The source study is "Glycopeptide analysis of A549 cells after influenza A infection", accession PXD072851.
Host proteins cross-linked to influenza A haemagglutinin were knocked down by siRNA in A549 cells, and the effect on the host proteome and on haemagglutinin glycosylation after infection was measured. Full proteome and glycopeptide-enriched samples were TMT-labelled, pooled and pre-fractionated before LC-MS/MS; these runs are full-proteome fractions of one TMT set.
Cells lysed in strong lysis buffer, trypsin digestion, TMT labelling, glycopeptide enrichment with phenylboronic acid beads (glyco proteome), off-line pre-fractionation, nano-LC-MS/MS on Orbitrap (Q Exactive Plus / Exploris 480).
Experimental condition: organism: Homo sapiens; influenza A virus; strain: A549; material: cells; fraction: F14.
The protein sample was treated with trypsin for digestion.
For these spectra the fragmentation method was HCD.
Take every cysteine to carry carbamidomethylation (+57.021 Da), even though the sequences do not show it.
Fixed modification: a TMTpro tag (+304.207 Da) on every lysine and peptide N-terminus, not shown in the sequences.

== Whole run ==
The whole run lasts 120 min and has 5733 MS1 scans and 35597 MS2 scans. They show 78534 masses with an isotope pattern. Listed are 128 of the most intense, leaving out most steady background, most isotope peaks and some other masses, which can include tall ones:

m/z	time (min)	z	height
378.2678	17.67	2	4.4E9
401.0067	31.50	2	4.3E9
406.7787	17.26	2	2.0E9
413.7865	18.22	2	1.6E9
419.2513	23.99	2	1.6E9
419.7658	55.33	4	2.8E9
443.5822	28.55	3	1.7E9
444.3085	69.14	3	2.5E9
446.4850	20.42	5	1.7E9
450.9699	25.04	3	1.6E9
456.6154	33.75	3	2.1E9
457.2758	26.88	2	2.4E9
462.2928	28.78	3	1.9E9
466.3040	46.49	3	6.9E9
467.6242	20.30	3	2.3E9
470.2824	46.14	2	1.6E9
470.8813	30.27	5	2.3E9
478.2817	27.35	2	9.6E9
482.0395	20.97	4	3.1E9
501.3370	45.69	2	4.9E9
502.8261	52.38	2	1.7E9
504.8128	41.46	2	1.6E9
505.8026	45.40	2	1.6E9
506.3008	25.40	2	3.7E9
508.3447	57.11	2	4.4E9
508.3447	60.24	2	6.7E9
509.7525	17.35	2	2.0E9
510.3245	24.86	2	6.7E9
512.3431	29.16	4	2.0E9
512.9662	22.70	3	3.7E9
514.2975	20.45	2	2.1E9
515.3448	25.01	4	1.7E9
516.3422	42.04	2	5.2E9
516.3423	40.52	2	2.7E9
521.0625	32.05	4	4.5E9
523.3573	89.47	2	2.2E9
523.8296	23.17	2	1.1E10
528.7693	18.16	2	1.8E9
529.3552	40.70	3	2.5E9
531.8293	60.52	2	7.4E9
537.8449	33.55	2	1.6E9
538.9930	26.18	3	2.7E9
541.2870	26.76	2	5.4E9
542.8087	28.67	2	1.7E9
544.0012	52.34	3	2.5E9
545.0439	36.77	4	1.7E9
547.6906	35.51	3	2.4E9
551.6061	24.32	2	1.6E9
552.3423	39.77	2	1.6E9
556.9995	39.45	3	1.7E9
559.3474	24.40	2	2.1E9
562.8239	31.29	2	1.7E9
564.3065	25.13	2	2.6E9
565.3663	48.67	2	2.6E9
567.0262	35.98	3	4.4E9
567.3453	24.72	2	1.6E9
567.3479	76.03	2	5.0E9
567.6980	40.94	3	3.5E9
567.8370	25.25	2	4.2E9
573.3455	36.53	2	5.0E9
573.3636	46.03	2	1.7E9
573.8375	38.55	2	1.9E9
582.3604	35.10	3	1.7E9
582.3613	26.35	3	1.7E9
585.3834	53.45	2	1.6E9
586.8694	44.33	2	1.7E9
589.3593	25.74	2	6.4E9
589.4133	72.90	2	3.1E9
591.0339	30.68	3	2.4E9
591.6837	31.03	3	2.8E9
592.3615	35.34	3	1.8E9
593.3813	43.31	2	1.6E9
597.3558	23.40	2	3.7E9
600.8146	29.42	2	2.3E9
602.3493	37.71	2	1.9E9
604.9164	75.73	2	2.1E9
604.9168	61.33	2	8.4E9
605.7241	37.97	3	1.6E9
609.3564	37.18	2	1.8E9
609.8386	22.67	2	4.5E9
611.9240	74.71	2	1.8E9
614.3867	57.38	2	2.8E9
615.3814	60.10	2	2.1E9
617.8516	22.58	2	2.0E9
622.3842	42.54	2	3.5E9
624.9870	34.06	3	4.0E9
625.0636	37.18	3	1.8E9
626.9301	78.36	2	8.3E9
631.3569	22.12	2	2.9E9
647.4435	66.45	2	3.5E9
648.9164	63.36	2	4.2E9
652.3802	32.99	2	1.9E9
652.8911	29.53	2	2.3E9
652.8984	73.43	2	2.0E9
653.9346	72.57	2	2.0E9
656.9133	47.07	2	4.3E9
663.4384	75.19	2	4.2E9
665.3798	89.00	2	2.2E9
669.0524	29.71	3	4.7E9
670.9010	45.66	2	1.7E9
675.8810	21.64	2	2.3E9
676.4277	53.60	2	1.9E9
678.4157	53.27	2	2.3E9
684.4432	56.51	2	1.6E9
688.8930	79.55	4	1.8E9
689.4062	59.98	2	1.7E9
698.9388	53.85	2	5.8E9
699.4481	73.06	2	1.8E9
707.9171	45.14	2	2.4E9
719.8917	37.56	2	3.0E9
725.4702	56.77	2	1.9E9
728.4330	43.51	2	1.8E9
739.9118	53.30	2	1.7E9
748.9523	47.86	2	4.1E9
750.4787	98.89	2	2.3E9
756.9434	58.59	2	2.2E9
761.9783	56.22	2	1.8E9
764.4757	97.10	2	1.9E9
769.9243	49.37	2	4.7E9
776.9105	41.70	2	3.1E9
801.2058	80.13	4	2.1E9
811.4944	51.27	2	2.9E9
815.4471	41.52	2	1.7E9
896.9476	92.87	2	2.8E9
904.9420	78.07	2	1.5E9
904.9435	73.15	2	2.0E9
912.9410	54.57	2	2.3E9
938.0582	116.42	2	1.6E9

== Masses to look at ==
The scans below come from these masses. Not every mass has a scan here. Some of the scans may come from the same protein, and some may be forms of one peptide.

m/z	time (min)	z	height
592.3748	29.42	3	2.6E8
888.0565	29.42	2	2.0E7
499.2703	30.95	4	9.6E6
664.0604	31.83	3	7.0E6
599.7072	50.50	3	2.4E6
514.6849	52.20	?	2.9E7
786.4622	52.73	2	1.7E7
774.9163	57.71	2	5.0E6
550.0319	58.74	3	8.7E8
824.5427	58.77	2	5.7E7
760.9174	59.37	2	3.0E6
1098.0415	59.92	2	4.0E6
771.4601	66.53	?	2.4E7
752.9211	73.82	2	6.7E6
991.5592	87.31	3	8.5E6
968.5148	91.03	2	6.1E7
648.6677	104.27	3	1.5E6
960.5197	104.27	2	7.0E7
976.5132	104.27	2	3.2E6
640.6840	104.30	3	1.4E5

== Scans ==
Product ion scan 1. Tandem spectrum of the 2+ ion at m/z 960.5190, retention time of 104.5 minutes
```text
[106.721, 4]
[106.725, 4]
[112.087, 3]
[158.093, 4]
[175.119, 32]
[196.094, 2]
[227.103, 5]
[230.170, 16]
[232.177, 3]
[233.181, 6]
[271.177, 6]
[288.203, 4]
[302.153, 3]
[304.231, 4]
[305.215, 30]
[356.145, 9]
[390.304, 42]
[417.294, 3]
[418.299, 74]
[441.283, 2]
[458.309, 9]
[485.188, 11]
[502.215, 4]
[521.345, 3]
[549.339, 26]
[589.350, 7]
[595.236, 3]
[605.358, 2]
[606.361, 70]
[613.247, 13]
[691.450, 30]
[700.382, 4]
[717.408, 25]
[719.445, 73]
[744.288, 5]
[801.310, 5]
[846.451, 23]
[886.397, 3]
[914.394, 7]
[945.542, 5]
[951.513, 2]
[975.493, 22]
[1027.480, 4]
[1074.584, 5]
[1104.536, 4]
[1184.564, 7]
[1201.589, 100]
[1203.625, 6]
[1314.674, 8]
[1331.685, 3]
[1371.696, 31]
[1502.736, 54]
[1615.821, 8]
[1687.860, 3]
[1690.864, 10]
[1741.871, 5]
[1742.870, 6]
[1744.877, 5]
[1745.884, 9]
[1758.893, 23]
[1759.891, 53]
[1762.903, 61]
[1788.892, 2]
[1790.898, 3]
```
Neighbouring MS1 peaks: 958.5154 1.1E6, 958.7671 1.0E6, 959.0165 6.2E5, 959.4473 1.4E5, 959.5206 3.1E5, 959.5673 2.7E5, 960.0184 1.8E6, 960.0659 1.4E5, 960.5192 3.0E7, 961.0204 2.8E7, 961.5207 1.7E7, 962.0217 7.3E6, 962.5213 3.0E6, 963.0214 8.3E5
Matched peaks:
R-NH3 immonium	112.087
y1-NH3	158.093
y1	175.119
int(PE)	227.103
y2-NH3	271.177
y2	288.203
int(MGI)	302.153
tag ion	305.215
int(PEE)	356.145
a1	390.304
b1	418.299
y4-NH3	441.283
y4	458.309
int(PEEE)	485.188
a2	521.345
b2	549.339
y5	589.350
b3	606.361
int(PEEEQ)	613.247
a4	691.450
y6-NH3	700.382
y6	717.408
b4	719.445
int(PEEEQM)	744.288
y7	846.451
b6	945.542
p-H2O(2+)	951.513
y8	975.493
b7	1074.584
y9	1104.536
y10-NH3	1184.564
y10	1201.589
b8	1203.625
y11	1314.674
b9	1331.685
y12	1371.696
y13	1502.736
Best match: IMGIPEEEQMGLLR (prob. 99%)

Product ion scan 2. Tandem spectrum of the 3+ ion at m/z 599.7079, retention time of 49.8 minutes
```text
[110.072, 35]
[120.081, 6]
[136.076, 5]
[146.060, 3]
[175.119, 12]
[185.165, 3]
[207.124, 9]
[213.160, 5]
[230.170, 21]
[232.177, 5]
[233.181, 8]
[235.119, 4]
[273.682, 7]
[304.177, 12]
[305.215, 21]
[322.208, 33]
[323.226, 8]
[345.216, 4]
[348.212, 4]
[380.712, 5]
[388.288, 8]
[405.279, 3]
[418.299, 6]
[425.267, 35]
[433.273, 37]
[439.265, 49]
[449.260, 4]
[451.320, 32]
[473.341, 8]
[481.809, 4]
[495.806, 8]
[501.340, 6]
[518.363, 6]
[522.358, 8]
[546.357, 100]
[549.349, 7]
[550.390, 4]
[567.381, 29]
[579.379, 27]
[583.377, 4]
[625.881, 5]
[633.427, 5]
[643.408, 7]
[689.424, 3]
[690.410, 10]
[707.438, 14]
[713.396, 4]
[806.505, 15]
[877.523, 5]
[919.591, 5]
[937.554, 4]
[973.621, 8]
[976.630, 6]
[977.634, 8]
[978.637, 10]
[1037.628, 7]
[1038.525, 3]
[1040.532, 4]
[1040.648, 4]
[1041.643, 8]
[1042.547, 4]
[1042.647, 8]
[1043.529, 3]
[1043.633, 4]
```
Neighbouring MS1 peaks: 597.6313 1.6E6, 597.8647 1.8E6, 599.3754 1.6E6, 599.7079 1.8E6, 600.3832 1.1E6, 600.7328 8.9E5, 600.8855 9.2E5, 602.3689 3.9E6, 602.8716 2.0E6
Matched peaks:
H immonium	110.072
int(LV-CO)	185.165
int(PH-CO)	207.124
int(LV)	213.160
int(PH)	235.119
tag ion	305.215
a1	405.279
b1	433.273
b5(2+)	439.265
y1	451.320
b6(2+)	495.806
a2	518.363
y2	522.358
b2	546.357
y3	579.379
y9(2+)	625.881
b3	643.408
y4-H2O	689.424
y4-NH3	690.410
y4	707.438
y5	806.505
b5	877.523
y6	919.591
Best match: QLPPHLVQGAK via the M+1 peak (prob. 99%)

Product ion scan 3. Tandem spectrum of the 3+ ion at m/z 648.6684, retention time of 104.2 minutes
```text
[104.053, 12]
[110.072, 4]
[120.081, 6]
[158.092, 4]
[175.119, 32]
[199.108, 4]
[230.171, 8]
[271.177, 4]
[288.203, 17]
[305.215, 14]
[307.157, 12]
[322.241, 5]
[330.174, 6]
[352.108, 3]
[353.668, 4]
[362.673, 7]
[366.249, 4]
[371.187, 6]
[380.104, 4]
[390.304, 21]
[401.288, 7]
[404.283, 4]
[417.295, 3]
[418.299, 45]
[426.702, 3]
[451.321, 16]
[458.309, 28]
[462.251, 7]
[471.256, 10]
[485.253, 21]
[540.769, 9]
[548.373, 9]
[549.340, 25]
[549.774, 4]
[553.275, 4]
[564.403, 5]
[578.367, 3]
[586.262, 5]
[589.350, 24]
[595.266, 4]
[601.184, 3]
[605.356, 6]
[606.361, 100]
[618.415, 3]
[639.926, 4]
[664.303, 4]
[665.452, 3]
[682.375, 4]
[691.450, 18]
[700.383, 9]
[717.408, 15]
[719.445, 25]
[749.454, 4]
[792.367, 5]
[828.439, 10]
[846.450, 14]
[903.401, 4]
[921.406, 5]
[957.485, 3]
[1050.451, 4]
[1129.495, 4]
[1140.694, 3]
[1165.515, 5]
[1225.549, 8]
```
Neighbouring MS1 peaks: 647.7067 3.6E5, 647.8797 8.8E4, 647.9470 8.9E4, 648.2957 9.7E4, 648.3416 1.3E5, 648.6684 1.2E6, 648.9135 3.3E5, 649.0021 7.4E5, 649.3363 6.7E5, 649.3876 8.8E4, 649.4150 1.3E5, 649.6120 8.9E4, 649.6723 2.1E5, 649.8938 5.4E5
Against scan 1, this peptide measures about 23.96 Da heavier. Shared peaks include scan 1's b2, b3, b4, y1, y2, y4, y5 and y6. Moved by the same mass: that scan's y10 to 1225.549.
Matched peaks:
M immonium	104.053
y1-NH3	158.092
y1	175.119
y2-NH3	271.177
y2	288.203
tag ion	305.215
a1	390.304
y3	401.288
b1	418.299
y7-H2O(2+)	426.702
y4	458.309
b2	549.340
a3	578.367
y5	589.350
b3	606.361
a4	691.450
y6-NH3	700.383
y6	717.408
b4	719.445
y10	1225.549
Best match: IMGIPEEEQMGLLR with an aluminium ion in place of three protons (+23.958 Da); the site is not settled (prob. 50%); or IMGIPEEEQMGLLR and an aluminium ion in place of three protons (+23.958 Da), position not fixed by the fragments (prob. 40%)
The order of two neighbouring residues is in doubt.

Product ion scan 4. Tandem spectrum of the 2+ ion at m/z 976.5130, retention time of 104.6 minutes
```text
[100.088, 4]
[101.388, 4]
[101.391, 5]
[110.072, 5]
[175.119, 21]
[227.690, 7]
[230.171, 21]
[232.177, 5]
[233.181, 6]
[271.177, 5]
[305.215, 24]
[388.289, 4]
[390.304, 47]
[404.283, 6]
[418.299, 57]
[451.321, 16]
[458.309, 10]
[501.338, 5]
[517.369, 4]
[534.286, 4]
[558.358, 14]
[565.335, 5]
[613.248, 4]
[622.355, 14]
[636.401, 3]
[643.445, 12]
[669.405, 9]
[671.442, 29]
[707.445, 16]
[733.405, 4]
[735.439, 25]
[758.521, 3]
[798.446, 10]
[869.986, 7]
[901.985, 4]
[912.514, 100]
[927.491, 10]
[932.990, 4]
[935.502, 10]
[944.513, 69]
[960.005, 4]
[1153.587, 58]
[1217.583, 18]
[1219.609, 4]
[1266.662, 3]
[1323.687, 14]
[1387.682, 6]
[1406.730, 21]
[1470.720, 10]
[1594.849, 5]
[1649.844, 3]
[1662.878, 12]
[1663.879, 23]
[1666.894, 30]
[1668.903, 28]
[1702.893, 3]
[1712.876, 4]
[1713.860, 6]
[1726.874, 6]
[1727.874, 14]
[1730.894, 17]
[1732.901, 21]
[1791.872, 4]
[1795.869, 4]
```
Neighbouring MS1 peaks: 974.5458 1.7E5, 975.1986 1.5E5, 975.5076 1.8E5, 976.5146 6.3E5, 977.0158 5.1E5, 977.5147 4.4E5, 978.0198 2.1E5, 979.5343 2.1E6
Relative to scan 1, the neutral mass is about 31.99 Da heavier. The peaks in common include scan 1's b1, y1 and y4.
Matched peaks:
y1	175.119
y2-NH3	271.177
tag ion	305.215
a1	390.304
b1	418.299
y4	458.309
b2-CH4SO	501.338
b3-CH4SO	558.358
b2	565.335
int(PEEEQ)	613.248
b3	622.355
y6-CH4SO	669.405
b4-CH4SO	671.442
a4	707.445
y6	733.405
b4	735.439
y7-CH4SO	798.446
y8-CH4SO	927.491
p-CH4SO(2+)	944.513
y10-CH4SO	1153.587
y10	1217.583
y11-CH4SO	1266.662
y12-CH4SO	1323.687
y12	1387.682
y13-CH4SO	1470.720
Best match: IM(ox)GIPEEEQM(ox)GLLR (prob. 99%)

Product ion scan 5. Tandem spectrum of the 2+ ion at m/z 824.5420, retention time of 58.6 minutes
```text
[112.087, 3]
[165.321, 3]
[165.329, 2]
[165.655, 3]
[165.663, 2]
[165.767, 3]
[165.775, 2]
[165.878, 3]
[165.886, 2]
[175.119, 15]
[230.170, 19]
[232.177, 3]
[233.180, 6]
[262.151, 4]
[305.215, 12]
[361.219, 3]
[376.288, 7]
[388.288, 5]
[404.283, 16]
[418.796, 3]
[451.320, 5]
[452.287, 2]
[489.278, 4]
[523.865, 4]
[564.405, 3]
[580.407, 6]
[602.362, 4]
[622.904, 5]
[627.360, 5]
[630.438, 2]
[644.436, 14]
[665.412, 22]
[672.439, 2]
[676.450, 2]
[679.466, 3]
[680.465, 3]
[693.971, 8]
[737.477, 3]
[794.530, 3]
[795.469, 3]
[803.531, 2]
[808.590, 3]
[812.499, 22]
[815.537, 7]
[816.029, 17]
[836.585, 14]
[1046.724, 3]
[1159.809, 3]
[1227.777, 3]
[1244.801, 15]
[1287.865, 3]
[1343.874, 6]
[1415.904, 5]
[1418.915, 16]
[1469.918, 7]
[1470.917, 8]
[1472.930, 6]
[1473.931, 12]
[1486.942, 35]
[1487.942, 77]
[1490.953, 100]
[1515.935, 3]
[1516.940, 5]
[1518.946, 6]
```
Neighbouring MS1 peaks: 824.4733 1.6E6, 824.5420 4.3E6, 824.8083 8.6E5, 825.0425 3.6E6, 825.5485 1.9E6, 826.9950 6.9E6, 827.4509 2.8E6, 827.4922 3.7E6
Matched peaks:
R-NH3 immonium	112.087
y1	175.119
y2	262.151
tag ion	305.215
y3	361.219
a1	376.288
b1	404.283
int(PLLQ)	452.287
y4	489.278
b4(2+)	523.865
b5(2+)	580.407
y5	602.362
y8(2+)	622.904
b6(2+)	644.436
b7(2+)	693.971
y7-NH3	795.469
a2	808.590
y7	812.499
p-H2O(2+)	815.537
p-NH3(2+)	816.029
b2	836.585
b4	1046.724
b5	1159.809
y8-NH3	1227.777
y8	1244.801
b6	1287.865
Best match: VKPLLQVSR (prob. 99%)

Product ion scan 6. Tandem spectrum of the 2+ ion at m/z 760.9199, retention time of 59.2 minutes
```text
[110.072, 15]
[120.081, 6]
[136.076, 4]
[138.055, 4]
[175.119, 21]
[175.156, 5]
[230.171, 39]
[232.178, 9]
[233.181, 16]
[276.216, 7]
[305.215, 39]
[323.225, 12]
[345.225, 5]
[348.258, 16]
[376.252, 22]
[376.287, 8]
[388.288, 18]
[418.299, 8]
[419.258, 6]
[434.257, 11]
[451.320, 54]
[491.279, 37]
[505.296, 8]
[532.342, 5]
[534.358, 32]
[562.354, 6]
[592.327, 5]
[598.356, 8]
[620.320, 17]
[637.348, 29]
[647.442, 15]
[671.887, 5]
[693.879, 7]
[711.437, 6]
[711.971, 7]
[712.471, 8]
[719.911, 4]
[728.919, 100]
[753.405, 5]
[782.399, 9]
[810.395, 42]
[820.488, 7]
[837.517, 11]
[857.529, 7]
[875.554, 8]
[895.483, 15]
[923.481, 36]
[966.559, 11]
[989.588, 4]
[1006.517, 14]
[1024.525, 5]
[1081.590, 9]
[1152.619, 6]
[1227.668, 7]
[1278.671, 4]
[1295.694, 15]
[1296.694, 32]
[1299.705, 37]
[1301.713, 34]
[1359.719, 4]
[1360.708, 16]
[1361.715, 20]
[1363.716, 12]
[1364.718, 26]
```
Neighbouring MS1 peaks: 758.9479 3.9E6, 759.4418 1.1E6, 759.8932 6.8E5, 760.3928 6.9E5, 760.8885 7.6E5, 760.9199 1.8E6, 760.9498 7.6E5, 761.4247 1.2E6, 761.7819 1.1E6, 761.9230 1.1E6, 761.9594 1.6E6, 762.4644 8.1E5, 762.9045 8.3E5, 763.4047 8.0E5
Matched peaks:
tag ion	305.215
a1	348.258
b1	376.252
y1	451.320
b2	491.279
y2-CH4SO	534.358
a3	592.327
y2	598.356
b3	620.320
y3-CH4SO	647.442
y3	711.437
p-CH4SO(2+)	728.919
a4	782.399
b4	810.395
y4-CH4SO	837.517
a5	895.483
b5	923.481
y5-CH4SO	966.559
b6-CH4SO	1006.517
y6-CH4SO	1081.590
Best match: ADEW(kyn)LM(ox)K (prob. 90%)

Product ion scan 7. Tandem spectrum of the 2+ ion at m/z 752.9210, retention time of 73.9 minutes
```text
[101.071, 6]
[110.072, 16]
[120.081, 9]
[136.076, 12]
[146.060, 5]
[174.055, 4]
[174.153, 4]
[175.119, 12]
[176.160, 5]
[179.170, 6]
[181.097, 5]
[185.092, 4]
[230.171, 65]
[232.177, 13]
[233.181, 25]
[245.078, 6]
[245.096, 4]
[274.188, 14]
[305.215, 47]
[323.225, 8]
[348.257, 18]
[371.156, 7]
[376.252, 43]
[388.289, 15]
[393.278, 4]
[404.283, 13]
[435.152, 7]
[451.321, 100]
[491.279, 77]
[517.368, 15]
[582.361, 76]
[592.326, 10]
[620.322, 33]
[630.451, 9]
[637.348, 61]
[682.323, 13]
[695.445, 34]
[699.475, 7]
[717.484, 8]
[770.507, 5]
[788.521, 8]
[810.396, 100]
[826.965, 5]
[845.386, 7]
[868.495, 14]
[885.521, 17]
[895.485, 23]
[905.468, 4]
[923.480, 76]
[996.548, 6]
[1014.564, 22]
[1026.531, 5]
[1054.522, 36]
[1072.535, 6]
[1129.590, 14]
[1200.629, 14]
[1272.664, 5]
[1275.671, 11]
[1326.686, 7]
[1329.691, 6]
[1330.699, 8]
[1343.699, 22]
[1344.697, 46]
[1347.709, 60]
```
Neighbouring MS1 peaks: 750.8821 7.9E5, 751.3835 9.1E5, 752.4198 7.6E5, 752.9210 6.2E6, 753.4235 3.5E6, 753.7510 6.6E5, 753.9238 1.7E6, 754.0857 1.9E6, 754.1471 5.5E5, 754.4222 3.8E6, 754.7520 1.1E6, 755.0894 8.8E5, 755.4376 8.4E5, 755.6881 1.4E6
Compared with scan 6, this peptide measures about 16.00 Da lighter. The peaks in common include scan 6's b1, b2, b3, b4, b5 and y1. Shifted by that mass: that scan's y2 to 582.361, y3 to 695.445.
Matched peaks:
int(DE)	245.078
tag ion	305.215
a1	348.257
b1	376.252
int(DEW(kyn))	435.152
y1	451.321
b2	491.279
y2	582.361
a3	592.326
b3	620.322
y3	695.445
b4	810.396
y4-NH3	868.495
y4	885.521
a5	895.485
b5-H2O	905.468
b5	923.480
y5-H2O	996.548
y5	1014.564
a6	1026.531
b6	1054.522
y6	1129.590
Best match: ADEW(kyn)LMK (prob. 90%)

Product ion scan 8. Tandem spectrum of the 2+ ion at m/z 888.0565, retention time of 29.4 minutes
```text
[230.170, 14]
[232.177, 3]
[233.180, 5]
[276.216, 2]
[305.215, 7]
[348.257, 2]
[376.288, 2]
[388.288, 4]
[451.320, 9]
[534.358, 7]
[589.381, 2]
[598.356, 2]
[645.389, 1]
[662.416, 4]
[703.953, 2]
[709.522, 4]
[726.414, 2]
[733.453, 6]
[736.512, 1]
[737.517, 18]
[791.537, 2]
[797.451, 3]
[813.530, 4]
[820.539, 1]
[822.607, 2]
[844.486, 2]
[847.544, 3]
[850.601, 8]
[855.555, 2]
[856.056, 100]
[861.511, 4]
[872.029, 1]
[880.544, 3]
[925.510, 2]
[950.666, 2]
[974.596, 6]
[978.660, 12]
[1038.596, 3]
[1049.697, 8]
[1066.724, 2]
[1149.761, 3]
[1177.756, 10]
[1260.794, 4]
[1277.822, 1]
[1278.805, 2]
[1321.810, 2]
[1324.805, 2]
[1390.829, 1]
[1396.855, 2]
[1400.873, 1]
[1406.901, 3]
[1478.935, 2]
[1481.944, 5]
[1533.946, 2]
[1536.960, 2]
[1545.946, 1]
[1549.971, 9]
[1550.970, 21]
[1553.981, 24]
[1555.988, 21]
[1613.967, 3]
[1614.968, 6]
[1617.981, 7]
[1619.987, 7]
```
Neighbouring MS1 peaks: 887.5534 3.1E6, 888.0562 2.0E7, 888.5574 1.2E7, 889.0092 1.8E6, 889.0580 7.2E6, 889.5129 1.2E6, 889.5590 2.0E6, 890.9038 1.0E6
Matched peaks:
tag ion	305.215
y1	451.320
y2-CH4SO	534.358
b5(2+)	589.381
y2	598.356
y3-CH4SO	662.416
a1	709.522
y3	726.414
y4-CH4SO	733.453
b1	737.517
y4	797.451
a2	822.607
b2	850.601
p-CH4SO(2+)	856.056
y5-CH4SO	861.511
y5	925.510
a3	950.666
y6-CH4SO	974.596
b3	978.660
y6	1038.596
b4	1049.697
a5	1149.761
b5	1177.756
b6-CH4SO	1260.794
Best match: KLQAQM(ox)K (prob. 99%)

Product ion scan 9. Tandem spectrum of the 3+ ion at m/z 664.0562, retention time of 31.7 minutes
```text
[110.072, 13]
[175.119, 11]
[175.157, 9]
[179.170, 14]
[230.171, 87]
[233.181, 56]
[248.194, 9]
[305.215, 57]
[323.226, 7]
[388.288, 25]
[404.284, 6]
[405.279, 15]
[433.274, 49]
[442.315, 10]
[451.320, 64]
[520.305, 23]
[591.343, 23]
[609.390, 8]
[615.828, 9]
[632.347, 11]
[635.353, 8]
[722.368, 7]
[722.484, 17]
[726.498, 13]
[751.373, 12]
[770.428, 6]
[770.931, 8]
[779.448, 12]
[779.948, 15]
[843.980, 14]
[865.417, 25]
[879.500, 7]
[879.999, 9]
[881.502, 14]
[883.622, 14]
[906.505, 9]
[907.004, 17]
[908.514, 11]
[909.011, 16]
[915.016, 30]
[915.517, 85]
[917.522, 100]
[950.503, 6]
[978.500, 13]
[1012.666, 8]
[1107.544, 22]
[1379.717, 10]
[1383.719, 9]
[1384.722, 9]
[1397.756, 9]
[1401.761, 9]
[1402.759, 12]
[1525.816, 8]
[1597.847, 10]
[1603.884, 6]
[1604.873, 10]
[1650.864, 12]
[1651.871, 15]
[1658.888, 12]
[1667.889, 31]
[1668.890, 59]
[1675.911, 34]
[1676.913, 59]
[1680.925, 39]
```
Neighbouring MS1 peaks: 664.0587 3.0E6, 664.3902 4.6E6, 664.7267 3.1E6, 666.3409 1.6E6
Matched peaks:
tag ion	305.215
a1	405.279
b1	433.274
y2(2+)	442.315
y1	451.320
b2	520.305
b3	591.343
b4	751.373
b8(2+)	770.428
y8-NH3(2+)	770.931
y8(2+)	779.448
y8(2+) 13C	779.948
b5	865.417
y2	883.622
a6	950.503
b6	978.500
y3	1012.666
b7	1107.544
Best match: QSACNLEKK (prob. 99%)

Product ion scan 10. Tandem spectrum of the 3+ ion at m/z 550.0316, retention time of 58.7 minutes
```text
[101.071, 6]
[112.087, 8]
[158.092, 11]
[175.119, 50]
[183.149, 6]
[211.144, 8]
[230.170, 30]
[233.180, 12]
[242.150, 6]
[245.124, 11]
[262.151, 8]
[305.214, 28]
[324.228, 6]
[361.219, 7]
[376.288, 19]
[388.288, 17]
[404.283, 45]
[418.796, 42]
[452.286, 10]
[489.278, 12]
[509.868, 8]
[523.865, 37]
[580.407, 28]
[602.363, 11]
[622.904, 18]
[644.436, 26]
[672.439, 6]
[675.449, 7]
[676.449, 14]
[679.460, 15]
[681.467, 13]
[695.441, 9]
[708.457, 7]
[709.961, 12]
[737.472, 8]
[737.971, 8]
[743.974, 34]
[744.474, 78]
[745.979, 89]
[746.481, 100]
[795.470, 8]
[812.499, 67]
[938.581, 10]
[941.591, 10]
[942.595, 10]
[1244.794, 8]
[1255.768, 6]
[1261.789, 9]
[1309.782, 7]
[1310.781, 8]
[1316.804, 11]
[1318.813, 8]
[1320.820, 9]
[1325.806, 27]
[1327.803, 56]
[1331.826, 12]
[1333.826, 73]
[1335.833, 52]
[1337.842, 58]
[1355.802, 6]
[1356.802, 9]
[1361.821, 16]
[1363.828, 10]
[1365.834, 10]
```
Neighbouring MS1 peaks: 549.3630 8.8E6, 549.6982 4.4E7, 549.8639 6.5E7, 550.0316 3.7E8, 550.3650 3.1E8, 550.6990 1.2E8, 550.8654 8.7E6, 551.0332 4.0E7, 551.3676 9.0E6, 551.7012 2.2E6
Same neutral mass as scan 5, in a different charge state and at about the same time. The peaks in common include scan 5's y1, y2, y3, y4, y5, y7, y8 and y8(2+).
Matched peaks:
Q immonium	101.071
R-NH3 immonium	112.087
y1-NH3	158.092
y1	175.119
y2-NH3	245.124
y2	262.151
tag ion	305.214
int(PLL)	324.228
y3	361.219
a1	376.288
b1	404.283
b2(2+)	418.796
int(PLLQ)	452.286
y4	489.278
b4(2+)	523.865
b5(2+)	580.407
y5	602.363
y8(2+)	622.904
b6(2+)	644.436
y7-NH3	795.470
y7	812.499
y8	1244.794
Best match: VKPLLQVSR (prob. 99%)

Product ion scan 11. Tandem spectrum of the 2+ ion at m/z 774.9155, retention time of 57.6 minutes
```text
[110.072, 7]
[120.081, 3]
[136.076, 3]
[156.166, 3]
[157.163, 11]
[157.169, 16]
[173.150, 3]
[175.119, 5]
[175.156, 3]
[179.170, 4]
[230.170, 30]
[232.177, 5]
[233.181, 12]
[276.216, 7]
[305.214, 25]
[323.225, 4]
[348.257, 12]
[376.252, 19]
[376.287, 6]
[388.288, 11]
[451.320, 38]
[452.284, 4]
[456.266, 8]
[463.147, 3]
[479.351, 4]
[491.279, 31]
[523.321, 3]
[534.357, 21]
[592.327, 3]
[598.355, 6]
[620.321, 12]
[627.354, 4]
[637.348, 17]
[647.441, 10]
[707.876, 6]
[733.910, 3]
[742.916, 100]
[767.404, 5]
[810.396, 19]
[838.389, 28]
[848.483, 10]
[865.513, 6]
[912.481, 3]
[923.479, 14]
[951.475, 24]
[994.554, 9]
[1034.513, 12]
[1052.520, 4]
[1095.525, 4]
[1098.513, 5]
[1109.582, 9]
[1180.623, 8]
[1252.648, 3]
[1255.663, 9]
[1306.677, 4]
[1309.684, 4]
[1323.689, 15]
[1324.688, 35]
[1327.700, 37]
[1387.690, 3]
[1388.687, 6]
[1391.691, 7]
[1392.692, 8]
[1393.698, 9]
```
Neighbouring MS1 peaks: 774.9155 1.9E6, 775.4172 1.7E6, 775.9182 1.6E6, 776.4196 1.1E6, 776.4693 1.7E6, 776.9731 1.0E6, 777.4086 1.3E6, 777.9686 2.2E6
Relative to scan 6, the neutral mass is about 27.99 Da heavier. Recurring here: that scan's b1, b2, b3, y1 and y2. Shifted by that mass: scan 6's b4 to 838.389, b5 to 951.475.
Matched peaks:
tag ion	305.214
a1	348.257
b1	376.252
y1	451.320
int(DEW(diox))	463.147
b2	491.279
y2-CH4SO	534.357
a3	592.327
y2	598.355
b3	620.321
y3-CH4SO	647.441
p-CH4SO(2+)	742.916
a4	810.396
b4	838.389
y4-CH4SO	865.513
y4-NH3	912.481
a5	923.479
b5	951.475
y5-CH4SO	994.554
b6-CH4SO	1034.513
b6	1098.513
y6-CH4SO	1109.582
Best match: ADEW(diox)LM(ox)K (prob. 90%)

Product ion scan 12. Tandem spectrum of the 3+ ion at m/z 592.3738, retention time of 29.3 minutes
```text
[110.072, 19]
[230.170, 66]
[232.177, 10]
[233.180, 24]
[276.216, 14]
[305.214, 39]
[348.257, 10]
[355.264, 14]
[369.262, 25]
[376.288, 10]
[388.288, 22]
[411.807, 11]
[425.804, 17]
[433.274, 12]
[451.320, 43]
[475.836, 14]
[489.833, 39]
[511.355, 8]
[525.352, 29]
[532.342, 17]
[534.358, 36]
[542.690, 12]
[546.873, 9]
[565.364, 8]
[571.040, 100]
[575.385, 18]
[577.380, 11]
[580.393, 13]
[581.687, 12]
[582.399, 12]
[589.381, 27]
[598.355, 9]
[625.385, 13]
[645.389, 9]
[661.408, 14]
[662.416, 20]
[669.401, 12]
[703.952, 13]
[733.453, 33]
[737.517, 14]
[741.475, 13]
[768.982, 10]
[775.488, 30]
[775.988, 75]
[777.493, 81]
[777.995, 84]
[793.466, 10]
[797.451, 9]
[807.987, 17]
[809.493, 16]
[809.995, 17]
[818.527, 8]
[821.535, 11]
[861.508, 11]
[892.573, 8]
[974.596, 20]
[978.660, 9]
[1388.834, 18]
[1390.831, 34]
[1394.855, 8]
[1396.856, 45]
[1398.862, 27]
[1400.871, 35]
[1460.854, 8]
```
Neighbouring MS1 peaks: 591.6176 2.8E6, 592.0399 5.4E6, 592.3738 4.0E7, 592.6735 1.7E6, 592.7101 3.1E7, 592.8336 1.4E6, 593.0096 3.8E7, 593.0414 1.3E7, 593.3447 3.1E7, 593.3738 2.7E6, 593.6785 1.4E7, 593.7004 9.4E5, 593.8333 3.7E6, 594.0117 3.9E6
The same neutral mass as scan 8, at another charge and at about the same time. The peaks in common include that scan's b1, b3, b5(2+), y1, y2 and y4.
Matched peaks:
tag ion	305.214
b1(2+)	369.262
b2(2+)	425.804
y1	451.320
b3(2+)	489.833
b4(2+)	525.352
y2-CH4SO	534.358
p-CH4SO(3+)	571.040
b5(2+)	589.381
y2	598.355
y3-CH4SO	662.416
y4-CH4SO	733.453
b1	737.517
y4	797.451
y5-CH4SO	861.508
y6-CH4SO	974.596
b3	978.660
Best match: KLQAQM(ox)K (prob. 99%)

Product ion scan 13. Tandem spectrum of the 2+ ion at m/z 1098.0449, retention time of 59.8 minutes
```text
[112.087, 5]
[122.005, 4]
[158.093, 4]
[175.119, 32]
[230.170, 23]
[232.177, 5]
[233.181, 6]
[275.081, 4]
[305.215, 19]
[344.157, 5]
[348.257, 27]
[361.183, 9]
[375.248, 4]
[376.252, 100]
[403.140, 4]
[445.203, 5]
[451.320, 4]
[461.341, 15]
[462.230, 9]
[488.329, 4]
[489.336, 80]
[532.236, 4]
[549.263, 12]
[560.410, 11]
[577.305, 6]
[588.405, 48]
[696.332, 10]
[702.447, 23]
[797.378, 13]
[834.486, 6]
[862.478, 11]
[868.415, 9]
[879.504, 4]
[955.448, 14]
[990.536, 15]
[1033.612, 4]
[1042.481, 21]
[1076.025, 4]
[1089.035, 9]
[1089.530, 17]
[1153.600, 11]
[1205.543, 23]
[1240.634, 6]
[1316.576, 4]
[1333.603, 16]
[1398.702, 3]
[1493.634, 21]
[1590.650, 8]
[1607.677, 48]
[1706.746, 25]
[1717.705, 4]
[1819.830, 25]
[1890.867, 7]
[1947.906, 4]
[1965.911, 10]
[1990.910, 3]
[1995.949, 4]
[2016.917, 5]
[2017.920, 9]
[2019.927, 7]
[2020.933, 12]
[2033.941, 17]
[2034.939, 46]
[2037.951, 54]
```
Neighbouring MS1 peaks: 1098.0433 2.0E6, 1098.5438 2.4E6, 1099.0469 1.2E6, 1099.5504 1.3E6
Matched peaks:
R-NH3 immonium	112.087
y1-NH3	158.093
y1	175.119
int(NC)	275.081
tag ion	305.215
y3-NH3	344.157
a1	348.257
y3	361.183
b1	376.252
int(NCQ)	403.140
y4-NH3	445.203
a2	461.341
y4	462.230
b2	489.336
y5-NH3	532.236
y5	549.263
a3	560.410
b3	588.405
y6	696.332
b4	702.447
y7	797.378
a5	834.486
b5	862.478
y8	868.415
y9	955.448
b6	990.536
y10	1042.481
p-H2O(2+)	1089.035
p-NH3(2+)	1089.530
b7	1153.600
y11	1205.543
b8	1240.634
y12-NH3	1316.576
y12	1333.603
b10	1398.702
y13	1493.634
y14-NH3	1590.650
y14	1607.677
y15	1706.746
y16	1819.830
Best match: ALVNCQYSSATFSTGER (prob. 99%)

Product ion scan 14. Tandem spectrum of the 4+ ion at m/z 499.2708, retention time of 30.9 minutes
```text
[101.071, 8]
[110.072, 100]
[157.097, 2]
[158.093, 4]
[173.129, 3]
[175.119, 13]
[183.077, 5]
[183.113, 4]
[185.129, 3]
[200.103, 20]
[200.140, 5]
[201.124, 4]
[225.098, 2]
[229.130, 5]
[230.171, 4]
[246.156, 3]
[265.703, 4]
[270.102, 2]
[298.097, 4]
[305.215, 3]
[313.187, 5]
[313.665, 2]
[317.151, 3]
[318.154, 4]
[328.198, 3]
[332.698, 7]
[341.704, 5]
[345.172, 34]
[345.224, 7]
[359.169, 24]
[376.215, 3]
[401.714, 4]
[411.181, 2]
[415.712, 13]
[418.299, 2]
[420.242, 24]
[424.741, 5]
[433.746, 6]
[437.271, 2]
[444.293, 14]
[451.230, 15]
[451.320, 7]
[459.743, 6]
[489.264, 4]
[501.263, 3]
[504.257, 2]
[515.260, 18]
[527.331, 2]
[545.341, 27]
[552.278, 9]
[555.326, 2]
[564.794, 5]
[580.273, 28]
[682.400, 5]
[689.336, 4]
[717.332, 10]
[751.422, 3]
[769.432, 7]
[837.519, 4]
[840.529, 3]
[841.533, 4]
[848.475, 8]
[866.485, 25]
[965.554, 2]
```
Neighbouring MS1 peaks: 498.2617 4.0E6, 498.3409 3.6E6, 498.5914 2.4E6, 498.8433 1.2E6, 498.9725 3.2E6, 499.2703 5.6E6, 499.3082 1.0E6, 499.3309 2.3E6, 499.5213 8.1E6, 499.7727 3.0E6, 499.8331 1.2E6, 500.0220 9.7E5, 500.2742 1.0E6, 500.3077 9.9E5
Matched peaks:
Q immonium	101.071
H immonium	110.072
y1-NH3	158.093
int(TV-CO)	173.129
y1	175.119
int(TV-H2O)	183.113
int(LA)	185.129
int(AQ)	200.103
int(TV)	201.124
int(SH)	225.098
y2-NH3	229.130
y2	246.156
int(CH-CO)	270.102
int(CH)	298.097
tag ion	305.215
int(LAQ)	313.187
y3-NH3	328.198
y6-H2O(2+)	332.698
y6(2+)	341.704
y3	345.224
b3(2+)	359.169
y7-H2O(2+)	376.215
int(CHL)	411.181
b4(2+)	415.712
b1	420.242
y8-H2O(2+)	424.741
y8(2+)	433.746
y4	444.293
b5(2+)	451.230
b6(2+)	515.260
y5-H2O	527.331
y5	545.341
a2	552.278
b7(2+)	564.794
b2	580.273
y6	682.400
a3	689.336
b3	717.332
y7-H2O	751.422
y7	769.432
y8-H2O	848.475
y8	866.485
y9	965.554
Best match: DCHLAQVPSHTVVAR (prob. 99%)

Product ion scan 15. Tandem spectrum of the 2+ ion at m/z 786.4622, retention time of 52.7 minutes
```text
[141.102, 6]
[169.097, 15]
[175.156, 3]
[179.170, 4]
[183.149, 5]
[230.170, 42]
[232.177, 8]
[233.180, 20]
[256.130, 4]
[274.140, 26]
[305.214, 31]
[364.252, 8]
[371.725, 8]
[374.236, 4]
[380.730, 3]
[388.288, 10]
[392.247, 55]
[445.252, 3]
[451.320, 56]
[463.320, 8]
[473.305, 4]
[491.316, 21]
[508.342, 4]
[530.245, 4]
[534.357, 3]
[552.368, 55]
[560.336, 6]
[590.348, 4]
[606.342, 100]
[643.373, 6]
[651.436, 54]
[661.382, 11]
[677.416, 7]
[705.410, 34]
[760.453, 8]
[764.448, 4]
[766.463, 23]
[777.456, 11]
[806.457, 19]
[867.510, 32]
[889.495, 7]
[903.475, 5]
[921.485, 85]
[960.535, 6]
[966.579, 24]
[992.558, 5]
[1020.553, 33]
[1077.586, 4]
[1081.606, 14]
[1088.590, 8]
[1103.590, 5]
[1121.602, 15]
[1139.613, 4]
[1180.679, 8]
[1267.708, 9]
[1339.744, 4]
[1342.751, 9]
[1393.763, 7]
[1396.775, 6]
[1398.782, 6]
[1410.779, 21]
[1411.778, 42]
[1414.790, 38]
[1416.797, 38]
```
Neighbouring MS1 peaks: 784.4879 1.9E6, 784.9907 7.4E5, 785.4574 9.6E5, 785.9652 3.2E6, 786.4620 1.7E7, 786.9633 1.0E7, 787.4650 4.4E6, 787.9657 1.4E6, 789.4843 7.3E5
Matched peaks:
tag ion	305.214
a1	364.252
b1	392.247
y1	451.320
a2	463.320
b2-H2O	473.305
b2	491.316
y2-H2O	534.357
y2	552.368
b3	606.342
y3	651.436
a4	677.416
b4	705.410
y4	766.463
p-H2O(2+)	777.456
b5	806.457
y5	867.510
b6-H2O	903.475
b6	921.485
y6	966.579
a7	992.558
b7	1020.553
y7	1081.606
b8-H2O	1103.590
b8	1121.602
y8	1180.679
Best match: SVDVTDVTK (prob. 99%)

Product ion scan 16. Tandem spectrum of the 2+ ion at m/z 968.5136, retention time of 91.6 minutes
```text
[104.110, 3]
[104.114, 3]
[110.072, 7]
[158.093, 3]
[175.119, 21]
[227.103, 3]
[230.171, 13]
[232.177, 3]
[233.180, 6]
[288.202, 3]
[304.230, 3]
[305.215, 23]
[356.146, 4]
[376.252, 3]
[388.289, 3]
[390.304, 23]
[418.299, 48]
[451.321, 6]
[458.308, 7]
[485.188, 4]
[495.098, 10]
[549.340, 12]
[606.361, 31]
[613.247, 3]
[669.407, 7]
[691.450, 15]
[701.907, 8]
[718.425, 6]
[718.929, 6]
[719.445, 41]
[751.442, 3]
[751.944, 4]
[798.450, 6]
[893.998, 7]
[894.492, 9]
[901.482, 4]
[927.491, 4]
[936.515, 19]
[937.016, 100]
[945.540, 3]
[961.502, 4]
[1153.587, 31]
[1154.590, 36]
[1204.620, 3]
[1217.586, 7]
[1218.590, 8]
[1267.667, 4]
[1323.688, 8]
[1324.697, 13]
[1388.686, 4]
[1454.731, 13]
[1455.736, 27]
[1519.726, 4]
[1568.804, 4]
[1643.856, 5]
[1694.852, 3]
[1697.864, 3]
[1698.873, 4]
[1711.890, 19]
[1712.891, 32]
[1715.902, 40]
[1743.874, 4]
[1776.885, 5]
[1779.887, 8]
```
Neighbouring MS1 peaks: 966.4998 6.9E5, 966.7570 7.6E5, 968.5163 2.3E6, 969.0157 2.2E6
Against scan 4, the neutral mass is about 16.00 Da lighter. Shared peaks include that scan's b1, y1, y4 and y10. Moved by the same mass: scan 4's b2 to 549.340, b3 to 606.361, b4 to 719.445.
Matched peaks:
y1-NH3	158.093
y1	175.119
y2	288.202
tag ion	305.215
int(PEE)	356.146
a1	390.304
b1	418.299
y4	458.308
int(PEEE)	485.188
b2	549.340
b3	606.361
int(PEEEQ)	613.247
y6-CH4SO	669.407
a4	691.450
b4	719.445
y7-CH4SO	798.450
y8-CH4SO	927.491
p-CH4SO(2+)	936.515
b6	945.540
y10-CH4SO	1153.587
y10-CH4SO 13C	1154.590
y10	1217.586
y10 13C	1218.590
y12-CH4SO	1323.688
y13-CH4SO	1454.731
Best match: IMGIPEEEQM(ox)GLLR (prob. 99%)

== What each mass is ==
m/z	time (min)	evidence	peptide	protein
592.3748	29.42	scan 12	KLQAQM(ox)K	MYH9 (or a close relative)
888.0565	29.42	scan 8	KLQAQM(ox)K	MYH9 (or a close relative)
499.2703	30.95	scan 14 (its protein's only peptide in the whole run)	DCHLAQVPSHTVVAR	TF (rests on one peptide)
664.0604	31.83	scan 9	QSACNLEKK	MYH9
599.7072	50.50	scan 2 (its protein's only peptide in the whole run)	QLPPHLVQGAK via the M+1 peak	PHF2 (rests on one peptide)
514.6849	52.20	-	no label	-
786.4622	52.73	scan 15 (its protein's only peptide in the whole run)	SVDVTDVTK	PHF2 (rests on one peptide)
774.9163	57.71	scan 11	ADEW(diox)LM(ox)K	MYH9 (or a close relative)
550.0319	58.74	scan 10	VKPLLQVSR	MYH9
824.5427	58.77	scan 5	VKPLLQVSR	MYH9
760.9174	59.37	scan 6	ADEW(kyn)LM(ox)K	MYH9 (or a close relative)
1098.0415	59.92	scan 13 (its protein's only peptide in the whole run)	ALVNCQYSSATFSTGER	EXOSC4 (rests on one peptide)
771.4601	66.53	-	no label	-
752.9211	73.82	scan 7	ADEW(kyn)LMK	MYH9 (or a close relative)
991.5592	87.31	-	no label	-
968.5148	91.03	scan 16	IMGIPEEEQM(ox)GLLR	MYH9
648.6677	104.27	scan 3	IMGIPEEEQMGLLR, carrying an aluminium ion in place of three protons (+23.958 Da) at an undetermined site (uncertain)	MYH9
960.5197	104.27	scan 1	IMGIPEEEQMGLLR	MYH9
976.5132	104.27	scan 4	IM(ox)GIPEEEQM(ox)GLLR	MYH9
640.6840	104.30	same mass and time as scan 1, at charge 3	IMGIPEEEQMGLLR	MYH9

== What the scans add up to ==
- Scans 1, 3, 4, 5, 6, 7, 8, 9, 10, 11, 12 and 16: 5 peptides of Myosin-9 (MYH9, P35579). These scans cover residues 328-341, 581-587, 834-842, 1434-1442 and 1642-1648 of its 1960 residues. 2 of the peptides could also come from a close relative.
- Scans 2 and 15: 2 peptides of Lysine-specific demethylase PHF2 (PHF2, O75151). These scans cover residues 158-166 and 390-400 of its 1096 residues.